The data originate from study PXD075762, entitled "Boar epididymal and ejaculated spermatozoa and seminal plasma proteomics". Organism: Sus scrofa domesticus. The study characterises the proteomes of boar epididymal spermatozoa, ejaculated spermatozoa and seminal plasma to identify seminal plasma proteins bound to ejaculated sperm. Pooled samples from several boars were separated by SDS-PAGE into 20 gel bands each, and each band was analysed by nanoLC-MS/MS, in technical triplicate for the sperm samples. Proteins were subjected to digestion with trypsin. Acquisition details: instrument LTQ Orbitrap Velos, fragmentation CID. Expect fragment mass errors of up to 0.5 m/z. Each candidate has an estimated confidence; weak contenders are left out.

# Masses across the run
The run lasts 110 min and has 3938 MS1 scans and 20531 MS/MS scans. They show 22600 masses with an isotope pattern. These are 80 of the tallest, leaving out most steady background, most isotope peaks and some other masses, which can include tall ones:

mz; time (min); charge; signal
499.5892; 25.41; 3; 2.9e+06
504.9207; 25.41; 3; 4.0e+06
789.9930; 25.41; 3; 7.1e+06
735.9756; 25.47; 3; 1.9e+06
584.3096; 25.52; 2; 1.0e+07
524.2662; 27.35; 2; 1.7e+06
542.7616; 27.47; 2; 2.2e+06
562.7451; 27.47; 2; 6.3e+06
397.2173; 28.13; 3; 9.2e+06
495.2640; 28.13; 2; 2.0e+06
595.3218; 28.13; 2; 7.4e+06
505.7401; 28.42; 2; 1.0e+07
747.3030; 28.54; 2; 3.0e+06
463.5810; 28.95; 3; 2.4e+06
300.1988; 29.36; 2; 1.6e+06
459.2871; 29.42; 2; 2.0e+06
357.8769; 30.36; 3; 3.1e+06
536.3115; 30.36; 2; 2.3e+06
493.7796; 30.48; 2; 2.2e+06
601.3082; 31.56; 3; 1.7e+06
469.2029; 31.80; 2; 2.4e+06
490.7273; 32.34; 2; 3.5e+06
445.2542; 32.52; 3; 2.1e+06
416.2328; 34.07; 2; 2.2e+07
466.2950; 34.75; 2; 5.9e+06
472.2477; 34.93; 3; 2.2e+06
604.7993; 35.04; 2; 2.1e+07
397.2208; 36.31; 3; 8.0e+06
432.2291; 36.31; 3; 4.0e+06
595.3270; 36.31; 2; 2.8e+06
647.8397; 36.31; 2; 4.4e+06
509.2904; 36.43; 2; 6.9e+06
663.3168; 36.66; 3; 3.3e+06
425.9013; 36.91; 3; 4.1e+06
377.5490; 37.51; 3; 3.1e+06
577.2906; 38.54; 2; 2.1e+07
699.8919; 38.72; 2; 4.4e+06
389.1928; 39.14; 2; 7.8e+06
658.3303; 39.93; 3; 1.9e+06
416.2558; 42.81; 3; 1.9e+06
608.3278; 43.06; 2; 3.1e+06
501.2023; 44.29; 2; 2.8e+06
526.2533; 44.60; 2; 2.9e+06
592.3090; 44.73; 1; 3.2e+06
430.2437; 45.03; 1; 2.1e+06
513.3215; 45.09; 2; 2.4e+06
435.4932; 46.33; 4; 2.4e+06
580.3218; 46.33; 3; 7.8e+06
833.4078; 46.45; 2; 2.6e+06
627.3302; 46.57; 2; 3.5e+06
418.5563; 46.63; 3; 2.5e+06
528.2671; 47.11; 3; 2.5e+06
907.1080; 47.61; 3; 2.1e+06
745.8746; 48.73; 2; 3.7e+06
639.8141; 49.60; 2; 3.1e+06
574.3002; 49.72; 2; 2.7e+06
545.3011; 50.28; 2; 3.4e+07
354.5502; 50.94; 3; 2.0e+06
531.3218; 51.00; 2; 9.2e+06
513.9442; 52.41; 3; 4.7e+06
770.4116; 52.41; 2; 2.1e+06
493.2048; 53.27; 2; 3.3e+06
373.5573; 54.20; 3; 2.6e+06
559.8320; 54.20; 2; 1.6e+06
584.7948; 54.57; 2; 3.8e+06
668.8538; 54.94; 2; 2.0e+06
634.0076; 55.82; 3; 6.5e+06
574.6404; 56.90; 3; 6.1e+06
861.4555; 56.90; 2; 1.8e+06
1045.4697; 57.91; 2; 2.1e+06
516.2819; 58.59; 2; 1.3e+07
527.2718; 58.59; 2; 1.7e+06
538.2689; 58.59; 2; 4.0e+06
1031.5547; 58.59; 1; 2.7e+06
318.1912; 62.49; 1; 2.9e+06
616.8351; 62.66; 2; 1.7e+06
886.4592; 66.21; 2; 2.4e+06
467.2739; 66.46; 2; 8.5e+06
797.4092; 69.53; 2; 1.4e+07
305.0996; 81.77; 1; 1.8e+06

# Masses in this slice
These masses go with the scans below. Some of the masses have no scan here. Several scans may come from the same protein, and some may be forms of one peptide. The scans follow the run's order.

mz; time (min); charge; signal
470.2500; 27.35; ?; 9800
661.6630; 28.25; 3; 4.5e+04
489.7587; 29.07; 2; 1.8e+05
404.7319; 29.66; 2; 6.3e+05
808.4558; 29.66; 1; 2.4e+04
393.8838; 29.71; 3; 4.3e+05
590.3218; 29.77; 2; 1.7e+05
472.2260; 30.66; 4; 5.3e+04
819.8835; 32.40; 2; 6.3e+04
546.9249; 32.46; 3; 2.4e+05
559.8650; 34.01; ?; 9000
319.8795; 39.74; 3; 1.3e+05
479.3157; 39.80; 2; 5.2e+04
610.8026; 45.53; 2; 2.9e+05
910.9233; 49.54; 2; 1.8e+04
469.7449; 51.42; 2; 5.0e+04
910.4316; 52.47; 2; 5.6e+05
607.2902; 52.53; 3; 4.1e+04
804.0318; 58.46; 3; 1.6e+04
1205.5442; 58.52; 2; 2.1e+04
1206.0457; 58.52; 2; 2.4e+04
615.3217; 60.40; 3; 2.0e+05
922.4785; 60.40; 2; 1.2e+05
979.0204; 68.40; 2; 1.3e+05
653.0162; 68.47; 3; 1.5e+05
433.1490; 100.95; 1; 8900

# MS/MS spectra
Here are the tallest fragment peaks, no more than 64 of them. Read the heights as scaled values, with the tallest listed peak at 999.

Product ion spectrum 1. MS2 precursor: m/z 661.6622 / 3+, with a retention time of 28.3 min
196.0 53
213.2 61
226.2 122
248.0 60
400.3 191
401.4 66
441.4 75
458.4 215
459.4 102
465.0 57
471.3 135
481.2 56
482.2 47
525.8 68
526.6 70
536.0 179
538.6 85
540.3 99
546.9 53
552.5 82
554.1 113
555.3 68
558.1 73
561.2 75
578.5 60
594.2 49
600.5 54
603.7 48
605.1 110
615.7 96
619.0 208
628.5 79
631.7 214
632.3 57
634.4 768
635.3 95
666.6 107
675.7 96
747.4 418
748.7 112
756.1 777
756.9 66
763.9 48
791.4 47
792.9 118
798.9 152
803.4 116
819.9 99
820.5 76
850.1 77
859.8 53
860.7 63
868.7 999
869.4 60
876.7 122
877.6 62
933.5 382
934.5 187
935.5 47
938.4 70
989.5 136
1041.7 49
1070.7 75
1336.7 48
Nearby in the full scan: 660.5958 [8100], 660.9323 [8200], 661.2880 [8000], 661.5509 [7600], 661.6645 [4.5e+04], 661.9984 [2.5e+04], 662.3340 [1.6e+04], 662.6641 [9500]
Peaks accounted for: 400.3 y3 +PQR | 471.3 y4 +A | 634.4 y5 +Y | 747.4 y6 +I | 876.7 y7 +E | 933.5 y8 +G | 1070.7 y9 +H | 536.0 y9^2+ | 600.5 y10^2+ +E | 756.1 y13^2+ +PTI | 819.9 y14^2+ +K | 868.7 y15^2+ +P | 248.0 b2 +SC[+57.0215] | 525.8 b9^2+ | 554.1 b10^2+ +G | 619.0 b11^2+ +E | 675.7 b12^2+ +I | 458.4 y8-H2O^2+ | 666.6 b12-H2O^2+ | 401.4 y3 isotope | 635.3 y5 isotope | 877.6 y7 isotope | 934.5 y8 isotope
Top hit: SC[+57.0215]PKPTIEHGEIYAPQR
Confidence: near certain
From: Membrane cofactor protein (LOC100736569, A0A8D1VQH9)

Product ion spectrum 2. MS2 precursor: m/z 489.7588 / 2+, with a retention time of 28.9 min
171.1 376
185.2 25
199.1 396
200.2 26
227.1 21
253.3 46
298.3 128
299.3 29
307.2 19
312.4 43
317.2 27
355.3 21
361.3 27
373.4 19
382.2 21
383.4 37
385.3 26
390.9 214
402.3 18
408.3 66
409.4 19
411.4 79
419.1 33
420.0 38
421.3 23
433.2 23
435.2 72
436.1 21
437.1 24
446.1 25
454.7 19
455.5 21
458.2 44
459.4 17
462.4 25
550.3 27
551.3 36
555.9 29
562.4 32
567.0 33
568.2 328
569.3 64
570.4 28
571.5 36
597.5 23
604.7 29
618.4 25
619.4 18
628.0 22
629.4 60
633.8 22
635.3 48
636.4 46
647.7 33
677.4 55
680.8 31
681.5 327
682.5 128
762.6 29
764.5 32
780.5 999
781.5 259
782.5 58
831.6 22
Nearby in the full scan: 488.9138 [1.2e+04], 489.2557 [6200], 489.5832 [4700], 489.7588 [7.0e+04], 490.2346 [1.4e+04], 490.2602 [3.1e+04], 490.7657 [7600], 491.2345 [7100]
Peaks accounted for: 307.2 y2 +C[+57.0215]K | 408.3 y3 +T | 568.2 y4 +C[+57.0215] | 681.5 y5 +L | 780.5 y6 +V | 390.9 y6^2+ | 199.1 b2 +VV | 298.3 b3 +V | 411.4 b4 +L | 571.5 b5 +C[+57.0215] | 551.3 y4-NH3 | 171.1 a2 | 383.4 a4 | 409.4 y3 isotope | 569.3 y4 isotope | 682.5 y5 isotope | 781.5 y6 isotope
Top hit: VVVLC[+57.0215]TC[+57.0215]K
Confidence: near certain
From: CDGSH iron sulfur domain 3 (CISD3, A0A4X1UIQ5)

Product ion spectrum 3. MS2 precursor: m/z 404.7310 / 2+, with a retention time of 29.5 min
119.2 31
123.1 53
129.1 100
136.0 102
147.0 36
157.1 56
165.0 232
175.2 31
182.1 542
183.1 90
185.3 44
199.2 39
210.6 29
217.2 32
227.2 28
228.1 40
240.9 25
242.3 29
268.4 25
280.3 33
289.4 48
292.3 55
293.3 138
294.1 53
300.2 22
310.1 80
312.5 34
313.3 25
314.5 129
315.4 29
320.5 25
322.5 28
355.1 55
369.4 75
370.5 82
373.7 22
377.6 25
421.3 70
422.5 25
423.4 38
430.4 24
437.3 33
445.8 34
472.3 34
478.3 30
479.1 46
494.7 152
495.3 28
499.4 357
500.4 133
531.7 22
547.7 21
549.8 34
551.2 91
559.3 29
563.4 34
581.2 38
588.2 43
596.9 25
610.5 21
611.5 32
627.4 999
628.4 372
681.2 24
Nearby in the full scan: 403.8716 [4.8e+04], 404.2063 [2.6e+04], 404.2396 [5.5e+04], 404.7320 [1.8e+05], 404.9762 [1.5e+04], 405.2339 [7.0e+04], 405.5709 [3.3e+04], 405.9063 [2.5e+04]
Peaks accounted for: 182.1 y1 +Y | 310.1 y2 +Q | 228.1 b2 +KV | 499.4 b5 +SAL | 627.4 b6 +Q | 314.5 b6^2+ | 563.4 y5-H2O | 136.0 immonium Y | 500.4 b5 isotope | 628.4 b6 isotope
Top hit: KVSALQY
Confidence: near certain
From: Polycystin-2-like protein 2 (PKD2L2, I3LK18)

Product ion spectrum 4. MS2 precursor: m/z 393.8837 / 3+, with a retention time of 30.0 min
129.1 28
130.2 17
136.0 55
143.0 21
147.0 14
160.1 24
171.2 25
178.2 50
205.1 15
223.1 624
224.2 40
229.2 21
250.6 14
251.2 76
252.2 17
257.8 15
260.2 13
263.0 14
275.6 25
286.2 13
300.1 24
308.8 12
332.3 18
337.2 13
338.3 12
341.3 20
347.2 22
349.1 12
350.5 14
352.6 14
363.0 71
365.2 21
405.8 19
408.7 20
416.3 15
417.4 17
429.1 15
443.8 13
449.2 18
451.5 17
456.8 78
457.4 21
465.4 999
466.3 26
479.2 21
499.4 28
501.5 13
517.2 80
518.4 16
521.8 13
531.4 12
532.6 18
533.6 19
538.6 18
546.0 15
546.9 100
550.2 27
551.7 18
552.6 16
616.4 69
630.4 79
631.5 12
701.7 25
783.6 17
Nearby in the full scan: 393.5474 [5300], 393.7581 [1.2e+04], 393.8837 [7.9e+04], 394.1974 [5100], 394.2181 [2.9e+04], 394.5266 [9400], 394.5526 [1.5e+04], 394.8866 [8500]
Peaks accounted for: 630.4 y5 | 465.4 y8^2+ +NNA | 546.9 y9^2+ +Y | 251.2 b2 +SY | 365.2 b3 +N | 479.2 b4 +N | 550.2 b5 +A | 275.6 b5^2+ | 129.1 y1-H2O | 499.4 y4-H2O | 223.1 a2 | 517.2 y4 or b9^2+ | 136.0 immonium Y | 631.5 y5 isotope
Top hit: SYNNALEKLK
Confidence: near certain
From: Polycystin-2-like protein 2 (PKD2L2, I3LK18)

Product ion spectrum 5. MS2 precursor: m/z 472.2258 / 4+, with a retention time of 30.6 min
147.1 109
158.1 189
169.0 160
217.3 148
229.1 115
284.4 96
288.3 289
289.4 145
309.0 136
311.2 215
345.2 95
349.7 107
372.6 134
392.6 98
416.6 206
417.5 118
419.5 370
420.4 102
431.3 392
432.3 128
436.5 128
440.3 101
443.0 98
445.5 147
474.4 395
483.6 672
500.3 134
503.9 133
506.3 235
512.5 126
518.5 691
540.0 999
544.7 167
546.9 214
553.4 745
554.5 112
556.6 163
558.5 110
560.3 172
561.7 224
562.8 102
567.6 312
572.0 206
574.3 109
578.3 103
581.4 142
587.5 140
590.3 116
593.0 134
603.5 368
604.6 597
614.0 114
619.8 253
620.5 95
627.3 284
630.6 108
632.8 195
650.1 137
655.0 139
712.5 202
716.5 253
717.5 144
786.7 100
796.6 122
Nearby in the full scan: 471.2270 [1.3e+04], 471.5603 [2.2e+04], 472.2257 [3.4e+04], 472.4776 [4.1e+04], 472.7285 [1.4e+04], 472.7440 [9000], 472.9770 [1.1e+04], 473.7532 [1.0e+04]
Peaks accounted for: 147.1 y1 +K | 419.5 y7^2+ | 483.6 y8^2+ +Q | 540.0 y9^2+ +I | 655.0 y11^2+ +TE | 518.5 y13^3+ +DE | 567.6 y14^3+ +F | 578.3 b5 | 169.0 b2-H2O | 604.6 y10^2+ or b11^2+
Top hit: EGFDETEIQSAEKM[+15.9949]KK
Confidence: near certain
From: Polycystin-2-like protein 2 (PKD2L2, I3LK18)

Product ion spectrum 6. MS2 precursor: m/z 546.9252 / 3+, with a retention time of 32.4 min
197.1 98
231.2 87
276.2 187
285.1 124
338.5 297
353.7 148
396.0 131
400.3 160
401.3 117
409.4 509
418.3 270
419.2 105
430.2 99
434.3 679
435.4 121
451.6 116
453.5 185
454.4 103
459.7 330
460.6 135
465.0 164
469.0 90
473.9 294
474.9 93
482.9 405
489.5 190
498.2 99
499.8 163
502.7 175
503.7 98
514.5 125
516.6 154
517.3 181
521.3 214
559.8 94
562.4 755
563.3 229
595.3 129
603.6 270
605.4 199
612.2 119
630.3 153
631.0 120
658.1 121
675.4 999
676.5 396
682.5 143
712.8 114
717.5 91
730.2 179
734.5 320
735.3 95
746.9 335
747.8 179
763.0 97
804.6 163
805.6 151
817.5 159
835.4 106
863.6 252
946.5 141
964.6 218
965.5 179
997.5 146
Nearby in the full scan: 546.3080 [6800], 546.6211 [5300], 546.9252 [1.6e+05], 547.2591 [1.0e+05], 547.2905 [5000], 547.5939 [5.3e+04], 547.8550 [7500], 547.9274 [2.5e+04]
Peaks accounted for: 276.2 y2 +EK | 434.3 y4 +SA | 562.4 y5 +Q | 675.4 y6 +I | 804.6 y7 +E | 453.5 y8^2+ +T | 605.4 b5 | 734.5 b6 +E | 835.4 b7 +T | 418.3 b7^2+ | 964.6 b8 +E | 482.9 b8^2+ | 603.6 b10^2+ +IQ | 682.5 b12^2+ +SA | 746.9 b13^2+ +E | 409.4 b7-H2O^2+ | 473.9 b8-H2O^2+ | 435.4 y4 isotope | 563.3 y5 isotope | 676.5 y6 isotope | 735.3 b6 isotope
Top hit: REGFDETEIQSAEK
Confidence: near certain
From: Polycystin-2-like protein 2 (PKD2L2, I3LK18)

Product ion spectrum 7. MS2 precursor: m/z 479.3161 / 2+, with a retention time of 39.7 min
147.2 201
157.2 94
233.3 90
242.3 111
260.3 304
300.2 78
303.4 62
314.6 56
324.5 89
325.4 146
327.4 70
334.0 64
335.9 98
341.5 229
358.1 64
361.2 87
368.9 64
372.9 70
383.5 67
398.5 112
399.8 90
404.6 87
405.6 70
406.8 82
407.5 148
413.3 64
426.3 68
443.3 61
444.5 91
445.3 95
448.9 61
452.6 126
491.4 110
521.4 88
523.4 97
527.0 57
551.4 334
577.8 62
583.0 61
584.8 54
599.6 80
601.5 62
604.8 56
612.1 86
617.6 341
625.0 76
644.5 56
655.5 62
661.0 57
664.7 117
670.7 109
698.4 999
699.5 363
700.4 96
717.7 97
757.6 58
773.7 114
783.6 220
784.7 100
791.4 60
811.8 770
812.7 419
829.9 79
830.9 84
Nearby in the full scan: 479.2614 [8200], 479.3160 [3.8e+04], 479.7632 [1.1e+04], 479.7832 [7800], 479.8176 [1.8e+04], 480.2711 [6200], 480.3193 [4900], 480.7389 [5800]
Peaks accounted for: 147.2 y1 +K | 260.3 y2 +L | 407.5 y3 +F | 617.6 y5 +PL | 773.7 y6 +R | 341.5 b3 +AIR | 551.4 b5 +PL | 698.4 b6 +F | 811.8 b7 +L | 242.3 y2-H2O | 324.5 b3-NH3 | 157.2 a2 | 699.5 b6 isotope | 812.7 b7 isotope
Top hit: AIRPLFLK
Confidence: near certain
From: Receptor expression-enhancing protein 6 (REEP6, A0A8D0W8W5)

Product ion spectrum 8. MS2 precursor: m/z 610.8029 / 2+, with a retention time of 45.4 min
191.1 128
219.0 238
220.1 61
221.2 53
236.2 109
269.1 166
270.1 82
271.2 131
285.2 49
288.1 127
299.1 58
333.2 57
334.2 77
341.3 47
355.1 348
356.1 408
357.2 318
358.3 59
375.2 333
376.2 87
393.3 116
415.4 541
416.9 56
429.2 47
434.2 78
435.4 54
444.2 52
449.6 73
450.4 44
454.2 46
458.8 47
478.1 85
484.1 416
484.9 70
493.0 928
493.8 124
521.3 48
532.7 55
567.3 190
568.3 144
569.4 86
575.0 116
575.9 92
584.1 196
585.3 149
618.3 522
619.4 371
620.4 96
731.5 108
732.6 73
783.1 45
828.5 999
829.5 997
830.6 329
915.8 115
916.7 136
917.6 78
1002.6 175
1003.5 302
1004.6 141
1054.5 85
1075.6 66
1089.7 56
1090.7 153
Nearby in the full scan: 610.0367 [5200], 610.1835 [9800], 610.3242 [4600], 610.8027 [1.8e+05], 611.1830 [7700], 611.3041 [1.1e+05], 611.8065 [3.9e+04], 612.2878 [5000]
Peaks accounted for: 333.2 y2 +WK | 434.2 y3 +T | 521.3 y4 +S | 618.3 y5 +P | 731.5 y6 +L | 828.5 y7 +P | 1002.6 y9 +SS | 1089.7 y10 +S | 219.0 b2 +MS | 393.3 b4 +SS | 288.1 b3-H2O | 375.2 b4-H2O | 191.1 a2 | 376.2 b4-H2O isotope
Top hit: MSSSPLPSTWK
Confidence: near certain
From: Protein MENT (C4H1orf56, A0A8D0XNL4)

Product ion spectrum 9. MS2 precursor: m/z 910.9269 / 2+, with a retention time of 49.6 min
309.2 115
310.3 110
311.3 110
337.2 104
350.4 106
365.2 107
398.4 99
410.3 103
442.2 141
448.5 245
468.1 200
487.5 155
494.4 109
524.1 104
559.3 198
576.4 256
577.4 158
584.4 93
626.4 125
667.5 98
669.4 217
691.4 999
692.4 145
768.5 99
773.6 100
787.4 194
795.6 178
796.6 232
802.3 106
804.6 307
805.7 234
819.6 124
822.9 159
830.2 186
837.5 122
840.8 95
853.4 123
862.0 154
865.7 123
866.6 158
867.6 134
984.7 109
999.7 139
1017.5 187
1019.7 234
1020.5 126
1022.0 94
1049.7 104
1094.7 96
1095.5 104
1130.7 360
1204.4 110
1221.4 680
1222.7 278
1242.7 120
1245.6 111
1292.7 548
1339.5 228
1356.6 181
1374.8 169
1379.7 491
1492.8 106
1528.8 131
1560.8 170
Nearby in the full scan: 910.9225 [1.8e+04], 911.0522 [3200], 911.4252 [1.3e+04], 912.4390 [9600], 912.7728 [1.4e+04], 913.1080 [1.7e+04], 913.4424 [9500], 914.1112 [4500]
Peaks accounted for: 576.4 y4 | 691.4 y5 +N[+0.9840] | 1019.7 y8 +NTL | 1221.4 y10 +SD | 1292.7 y11 +A | 1379.7 y12 +S | 1492.8 y13 +L | 442.2 b5 | 1017.5 b11 | 1130.7 b12 +L | 1245.6 b13 +N[+0.9840] | 311.3 b4-H2O | 669.4 b8-H2O | 804.6 y6 or y14^2+ | 692.4 y5 isotope | 1020.5 y8 isotope
Top hit: AAADLSASDNTLN[+0.9840]QWSR
Confidence: very likely
Other candidates: AAADLSASDNTLNQ[+0.9840]WSR - long shot
The fragments leave the site open.
From: Protein MENT (C4H1orf56, A0A8D0XNL4)

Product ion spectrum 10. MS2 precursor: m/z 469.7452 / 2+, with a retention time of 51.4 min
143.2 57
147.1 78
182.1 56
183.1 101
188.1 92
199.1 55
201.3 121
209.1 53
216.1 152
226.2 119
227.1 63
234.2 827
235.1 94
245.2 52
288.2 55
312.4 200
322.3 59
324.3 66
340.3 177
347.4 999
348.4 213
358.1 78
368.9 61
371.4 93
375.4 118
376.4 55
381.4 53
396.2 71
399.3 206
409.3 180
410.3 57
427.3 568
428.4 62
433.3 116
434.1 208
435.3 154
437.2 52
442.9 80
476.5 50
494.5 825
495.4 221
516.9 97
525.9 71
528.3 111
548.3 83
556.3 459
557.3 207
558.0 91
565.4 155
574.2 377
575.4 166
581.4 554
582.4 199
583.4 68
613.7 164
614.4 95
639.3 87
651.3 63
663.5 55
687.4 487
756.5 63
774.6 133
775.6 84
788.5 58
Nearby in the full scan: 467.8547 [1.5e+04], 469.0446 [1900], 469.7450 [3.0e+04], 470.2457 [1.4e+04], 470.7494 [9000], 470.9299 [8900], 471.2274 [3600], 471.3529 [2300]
Peaks accounted for: 147.1 y1 +K | 234.2 y2 +S | 347.4 y3 +L | 494.5 y4 +F | 581.4 y5 +S | 245.2 b2 +ED | 358.1 b3 +L | 216.1 y2-H2O | 476.5 y4-H2O | 340.3 b3-H2O | 427.3 b4-H2O | 687.4 b6-H2O | 774.6 b7-H2O | 428.4 b4-H2O isotope | 495.4 y4 isotope | 582.4 y5 isotope | 775.6 b7-H2O isotope
Top hit: EDLSFLSK
Confidence: near certain
From: Outer dynein arm-docking complex subunit 4 (A0A8D1T7N7)

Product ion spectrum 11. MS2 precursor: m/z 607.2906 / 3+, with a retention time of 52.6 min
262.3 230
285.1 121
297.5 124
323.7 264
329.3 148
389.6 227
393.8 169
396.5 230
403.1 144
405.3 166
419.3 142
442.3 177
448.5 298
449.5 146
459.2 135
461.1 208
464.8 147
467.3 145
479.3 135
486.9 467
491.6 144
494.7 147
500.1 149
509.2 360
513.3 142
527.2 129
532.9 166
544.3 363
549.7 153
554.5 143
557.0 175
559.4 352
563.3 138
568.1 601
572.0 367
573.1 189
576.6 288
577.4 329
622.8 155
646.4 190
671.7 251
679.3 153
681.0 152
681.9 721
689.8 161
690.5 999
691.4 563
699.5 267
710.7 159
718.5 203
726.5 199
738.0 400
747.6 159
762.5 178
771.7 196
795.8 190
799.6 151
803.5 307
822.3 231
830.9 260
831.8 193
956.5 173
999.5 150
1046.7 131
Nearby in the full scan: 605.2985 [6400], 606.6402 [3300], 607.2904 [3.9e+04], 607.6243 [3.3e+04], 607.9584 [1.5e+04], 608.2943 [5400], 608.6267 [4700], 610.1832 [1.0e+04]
Peaks accounted for: 262.3 y2 +SR | 448.5 y3 +W | 576.6 y4 +Q | 690.5 y5 +N | 803.5 y6 +L | 646.4 y11^2+ | 329.3 b4 | 442.3 b5 +L | 459.2 b10^2+ | 691.4 y5 isotope
Top hit: AAADLSASDNTLNQWSR
Confidence: near certain
From: Protein MENT (C4H1orf56, A0A8D0XNL4)

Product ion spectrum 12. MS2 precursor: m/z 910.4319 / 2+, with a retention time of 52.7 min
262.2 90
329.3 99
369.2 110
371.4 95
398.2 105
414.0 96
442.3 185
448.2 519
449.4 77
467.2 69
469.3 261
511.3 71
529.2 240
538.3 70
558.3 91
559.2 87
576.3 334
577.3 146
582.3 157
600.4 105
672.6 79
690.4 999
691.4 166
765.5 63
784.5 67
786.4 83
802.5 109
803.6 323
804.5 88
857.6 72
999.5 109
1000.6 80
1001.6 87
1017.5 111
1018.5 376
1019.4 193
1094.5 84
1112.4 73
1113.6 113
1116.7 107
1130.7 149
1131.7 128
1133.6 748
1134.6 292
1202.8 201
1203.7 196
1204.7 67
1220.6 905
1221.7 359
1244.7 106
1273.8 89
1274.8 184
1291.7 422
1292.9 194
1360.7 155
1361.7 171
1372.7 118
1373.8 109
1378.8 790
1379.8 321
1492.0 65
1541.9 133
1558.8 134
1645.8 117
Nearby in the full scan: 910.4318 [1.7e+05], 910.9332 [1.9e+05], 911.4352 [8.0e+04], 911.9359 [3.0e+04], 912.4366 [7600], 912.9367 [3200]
The same neutral mass as scan 11, in a different charge state and at about the same time. The peaks in common include scan 11's b4, b5, y2, y3, y4, y5 and y6.
Peaks accounted for: 262.2 y2 +SR | 448.2 y3 +W | 576.3 y4 +Q | 690.4 y5 +N | 803.6 y6 +L | 1018.5 y8 +NT | 1133.6 y9 +D | 1220.6 y10 +S | 1291.7 y11 +A | 1378.8 y12 +S | 1492.0 y13 +L | 329.3 b4 | 442.3 b5 +L | 529.2 b6 +S | 600.4 b7 +A | 802.5 b9 +SD | 1017.5 b11 +NT | 1130.7 b12 +L | 1244.7 b13 +N | 1372.7 b14 +Q | 1558.8 b15 +W | 1645.8 b16 +S | 672.6 y5-H2O | 786.4 y6-NH3 | 1001.6 y8-NH3 | 1116.7 y9-NH3 | 1360.7 y12-H2O | 1361.7 y12-NH3 | 511.3 b6-H2O | 582.3 b7-H2O | 784.5 b9-H2O | 999.5 b11-H2O | 1112.4 b12-H2O | 1113.6 b12-NH3 | 558.3 y4-H2O or y9-H2O^2+ | 449.4 y3 isotope | 577.3 y4 isotope | 691.4 y5 isotope | 804.5 y6 isotope | 1000.6 b11-H2O isotope | 1019.4 y8 isotope | 1131.7 b12 isotope | 1134.6 y9 isotope | 1221.7 y10 isotope | 1292.9 y11 isotope | 1373.8 b14 isotope | 1379.8 y12 isotope
Top hit: AAADLSASDNTLNQWSR
Confidence: near certain
From: Protein MENT (C4H1orf56, A0A8D0XNL4)

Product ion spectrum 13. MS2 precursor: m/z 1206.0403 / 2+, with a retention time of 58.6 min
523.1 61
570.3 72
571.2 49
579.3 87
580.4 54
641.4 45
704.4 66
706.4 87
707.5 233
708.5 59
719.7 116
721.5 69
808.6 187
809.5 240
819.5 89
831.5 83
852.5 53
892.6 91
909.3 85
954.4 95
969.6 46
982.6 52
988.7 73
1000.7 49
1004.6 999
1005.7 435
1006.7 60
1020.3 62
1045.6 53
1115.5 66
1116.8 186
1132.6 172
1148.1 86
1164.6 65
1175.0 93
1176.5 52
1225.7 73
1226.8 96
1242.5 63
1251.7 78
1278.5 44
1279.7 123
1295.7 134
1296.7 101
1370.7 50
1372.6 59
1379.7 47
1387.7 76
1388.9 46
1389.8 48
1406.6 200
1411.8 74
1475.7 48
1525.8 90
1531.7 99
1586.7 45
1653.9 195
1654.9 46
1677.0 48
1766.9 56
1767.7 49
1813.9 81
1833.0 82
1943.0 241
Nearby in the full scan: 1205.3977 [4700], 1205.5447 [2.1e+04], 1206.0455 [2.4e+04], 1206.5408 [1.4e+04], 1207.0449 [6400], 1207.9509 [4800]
Peaks accounted for: 579.3 y4 | 707.5 y5 +Q | 808.6 y6 +T | 1004.6 y8 +PV | 1132.6 y9 +Q | 1295.7 y10 +Y | 1525.8 y12 +DD | 1653.9 y13 +Q | 1766.9 y14 +I | 1000.7 b8 | 1115.5 b9 +D | 1278.5 b10 +Y | 1406.6 b11 +Q | 982.6 b8-H2O | 1389.8 b11-NH3 | 1813.9 b15-H2O | 1943.0 b16-NH3 | 1475.7 a12 | 708.5 y5 isotope | 1005.7 y8 isotope | 1296.7 y10 isotope | 1654.9 y13 isotope | 1767.7 y14 isotope
Top hit: YYSTEIQDDYQPVTQQEFR selected as M+1
Confidence: very likely
From: Polycystin-2-like protein 2 (PKD2L2, I3LK18)

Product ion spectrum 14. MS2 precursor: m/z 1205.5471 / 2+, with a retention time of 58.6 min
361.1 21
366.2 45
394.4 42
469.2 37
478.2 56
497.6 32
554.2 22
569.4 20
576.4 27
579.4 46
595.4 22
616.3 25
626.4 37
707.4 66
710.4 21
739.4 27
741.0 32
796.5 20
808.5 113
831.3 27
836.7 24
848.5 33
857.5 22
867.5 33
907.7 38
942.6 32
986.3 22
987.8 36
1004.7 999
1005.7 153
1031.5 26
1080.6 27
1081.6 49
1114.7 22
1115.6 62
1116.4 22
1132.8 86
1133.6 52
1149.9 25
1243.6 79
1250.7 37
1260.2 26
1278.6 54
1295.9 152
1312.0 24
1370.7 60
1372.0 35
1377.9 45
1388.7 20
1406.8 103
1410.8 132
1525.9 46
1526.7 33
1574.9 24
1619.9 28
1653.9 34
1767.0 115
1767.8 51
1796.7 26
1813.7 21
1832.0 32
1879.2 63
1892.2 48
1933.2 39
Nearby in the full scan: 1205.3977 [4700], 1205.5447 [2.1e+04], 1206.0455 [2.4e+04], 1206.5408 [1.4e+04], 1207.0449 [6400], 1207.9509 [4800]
Peaks accounted for: 579.4 y4 | 707.4 y5 +Q | 808.5 y6 +T | 907.7 y7 +V | 1004.7 y8 +P | 1132.8 y9 +Q | 1295.9 y10 +Y | 1410.8 y11 +D | 1525.9 y12 +D | 1653.9 y13 +Q | 1767.0 y14 +I | 1278.6 b10 | 1406.8 b11 +Q | 1832.0 b15 | 987.8 y8-NH3 | 1114.7 y9-H2O | 1879.2 y15-NH3 | 626.4 b5-H2O | 739.4 b6-H2O | 867.5 b7-H2O | 1388.7 b11-H2O | 616.3 a5 | 857.5 a7 | 1250.7 a10 | 1574.9 a13 | 1005.7 y8 isotope | 1526.7 y12 isotope
Top hit: YYSTEIQDDYQPVTQQEFR
Confidence: near certain
From: Polycystin-2-like protein 2 (PKD2L2, I3LK18)

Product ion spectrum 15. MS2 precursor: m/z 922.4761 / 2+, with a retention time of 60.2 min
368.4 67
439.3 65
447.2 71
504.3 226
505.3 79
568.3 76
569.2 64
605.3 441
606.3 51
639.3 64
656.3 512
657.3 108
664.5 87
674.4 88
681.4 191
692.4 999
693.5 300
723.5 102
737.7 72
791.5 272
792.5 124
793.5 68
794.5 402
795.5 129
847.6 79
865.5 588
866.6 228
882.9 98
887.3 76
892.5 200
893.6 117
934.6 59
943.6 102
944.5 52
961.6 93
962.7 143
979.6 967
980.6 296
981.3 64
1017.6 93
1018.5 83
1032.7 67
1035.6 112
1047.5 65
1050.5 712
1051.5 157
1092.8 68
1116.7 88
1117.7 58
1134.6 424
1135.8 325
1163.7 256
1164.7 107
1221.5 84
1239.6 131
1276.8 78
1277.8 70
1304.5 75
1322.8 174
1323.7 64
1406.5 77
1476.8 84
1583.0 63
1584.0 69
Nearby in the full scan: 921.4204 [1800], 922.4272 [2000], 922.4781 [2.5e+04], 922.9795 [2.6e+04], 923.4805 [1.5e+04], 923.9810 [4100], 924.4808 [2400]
Peaks accounted for: 447.2 y4 | 504.3 y5 +G | 605.3 y6 +T | 692.4 y7 +S | 791.5 y8 +V | 892.5 y9 +T | 979.6 y10 +S | 1050.5 y11 +A | 1163.7 y12 +L | 1276.8 y13 +L | 1476.8 y15 +AE | 887.3 y19^2+ | 368.4 b5 | 439.3 b6 +A | 568.3 b7 +E | 681.4 b8 +L | 794.5 b9 +L | 865.5 b10 +A | 1239.6 b14 | 1583.0 b18 | 674.4 y7-H2O | 1032.7 y11-H2O | 847.6 b10-H2O | 934.6 b11-H2O | 1035.6 b12-H2O | 1322.8 b15-H2O | 505.3 y5 isotope | 606.3 y6 isotope | 693.5 y7 isotope | 792.5 y8 isotope | 795.5 b9 isotope | 866.6 b10 isotope | 893.6 y9 isotope | 980.6 y10 isotope | 1051.5 y11 isotope | 1164.7 y12 isotope | 1277.8 y13 isotope | 1323.7 b15-H2O isotope | 1584.0 b18 isotope
Top hit: AGPAAAELLASTVSTGGQSR
Confidence: near certain
From: Protein MENT (C4H1orf56, A0A8D0XNL4)

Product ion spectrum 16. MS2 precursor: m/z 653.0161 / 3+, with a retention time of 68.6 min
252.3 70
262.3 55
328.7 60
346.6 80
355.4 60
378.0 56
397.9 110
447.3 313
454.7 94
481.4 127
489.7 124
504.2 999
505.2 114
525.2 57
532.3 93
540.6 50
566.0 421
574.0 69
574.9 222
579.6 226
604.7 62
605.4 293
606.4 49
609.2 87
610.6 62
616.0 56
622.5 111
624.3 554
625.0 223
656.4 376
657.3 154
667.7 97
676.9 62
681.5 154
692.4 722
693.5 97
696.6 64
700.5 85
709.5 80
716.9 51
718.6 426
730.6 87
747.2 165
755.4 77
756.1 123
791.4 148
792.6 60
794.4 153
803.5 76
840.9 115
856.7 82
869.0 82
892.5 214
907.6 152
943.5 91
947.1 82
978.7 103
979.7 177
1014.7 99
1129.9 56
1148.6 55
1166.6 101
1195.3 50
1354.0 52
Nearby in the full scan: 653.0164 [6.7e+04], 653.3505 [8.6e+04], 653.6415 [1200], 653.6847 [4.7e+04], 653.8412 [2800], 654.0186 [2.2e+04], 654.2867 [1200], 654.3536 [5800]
Relative to scan 15, this peptide measures about 113.09 Da heavier. Shared peaks include scan 15's y4, y5, y6, y7, y8, y9 and y10. Shifted by that mass: that scan's b5 to 481.4 (b6 here), b7 to 681.5 (b8 here), b8 to 794.4 (b9 here), b9 to 907.6 (b10 here), b10 to 978.7 (b11 here).
Peaks accounted for: 262.3 y2 +SR | 447.3 y4 +GQ | 504.2 y5 +G | 605.4 y6 +T | 692.4 y7 +S | 791.4 y8 +V | 892.5 y9 +T | 979.7 y10 +S | 481.4 b6 | 681.5 b8 +AE | 794.4 b9 +L | 397.9 b9^2+ | 907.6 b10 +L | 454.7 b10^2+ | 978.7 b11 +A | 1166.6 b13 +ST | 676.9 b15^2+ +VS | 756.1 b17^2+ +TG | 1148.6 b13-H2O | 574.9 b13-H2O^2+ | 624.3 b14-H2O^2+ | 718.6 b16-H2O^2+ | 747.2 b17-H2O^2+ | 505.2 y5 isotope | 606.4 y6 isotope | 693.5 y7 isotope | 792.6 y8 isotope
Top hit: LAGPAAAELLASTVSTGGQSR
Confidence: near certain
From: Protein MENT (C4H1orf56, A0A8D0XNL4)

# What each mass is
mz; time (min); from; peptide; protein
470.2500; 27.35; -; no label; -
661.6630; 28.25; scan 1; SC[+57.0215]PKPTIEHGEIYAPQR; Membrane cofactor protein (A0A8D1VQH9)
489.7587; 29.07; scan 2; VVVLC[+57.0215]TC[+57.0215]K; CISD3
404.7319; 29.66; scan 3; KVSALQY; PKD2L2
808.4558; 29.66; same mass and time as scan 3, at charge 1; KVSALQY; PKD2L2
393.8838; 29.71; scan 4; SYNNALEKLK; PKD2L2
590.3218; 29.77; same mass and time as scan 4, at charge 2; SYNNALEKLK; PKD2L2
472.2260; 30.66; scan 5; EGFDETEIQSAEKM[+15.9949]KK; PKD2L2
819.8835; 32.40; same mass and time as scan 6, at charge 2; REGFDETEIQSAEK; PKD2L2
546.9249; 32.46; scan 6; REGFDETEIQSAEK; PKD2L2
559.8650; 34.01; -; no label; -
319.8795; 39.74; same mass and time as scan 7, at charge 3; AIRPLFLK; REEP6
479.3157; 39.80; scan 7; AIRPLFLK; REEP6
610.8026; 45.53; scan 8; MSSSPLPSTWK; C4H1orf56
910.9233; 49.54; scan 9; AAADLSASDNTLN[+0.9840]QWSR (site uncertain); C4H1orf56
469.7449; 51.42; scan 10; EDLSFLSK; Outer dynein arm-docking complex subunit 4 (A0A8D1T7N7)
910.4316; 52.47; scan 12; AAADLSASDNTLNQWSR; C4H1orf56
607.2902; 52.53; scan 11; AAADLSASDNTLNQWSR; C4H1orf56
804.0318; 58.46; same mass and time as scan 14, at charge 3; YYSTEIQDDYQPVTQQEFR; PKD2L2
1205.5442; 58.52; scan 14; YYSTEIQDDYQPVTQQEFR; PKD2L2
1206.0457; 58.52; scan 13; YYSTEIQDDYQPVTQQEFR selected as M+1; PKD2L2
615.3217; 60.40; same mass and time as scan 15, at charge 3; AGPAAAELLASTVSTGGQSR; C4H1orf56
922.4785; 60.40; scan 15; AGPAAAELLASTVSTGGQSR; C4H1orf56
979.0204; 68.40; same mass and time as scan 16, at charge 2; LAGPAAAELLASTVSTGGQSR; C4H1orf56
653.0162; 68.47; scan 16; LAGPAAAELLASTVSTGGQSR; C4H1orf56
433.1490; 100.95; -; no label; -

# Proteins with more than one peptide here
- Scans 3, 4, 5, 6, 13 and 14: 5 peptides of Polycystin-2-like protein 2 (PKD2L2, I3LK18). These scans cover residues 518-527, 551-567, 576-594 and 620-626 of its 626 residues.
- Scans 8, 9, 11, 12, 15 and 16: 4 peptides of Protein MENT (C4H1orf56, A0A8D0XNL4). These scans cover residues 77-97 and 149-176 of its 349 residues.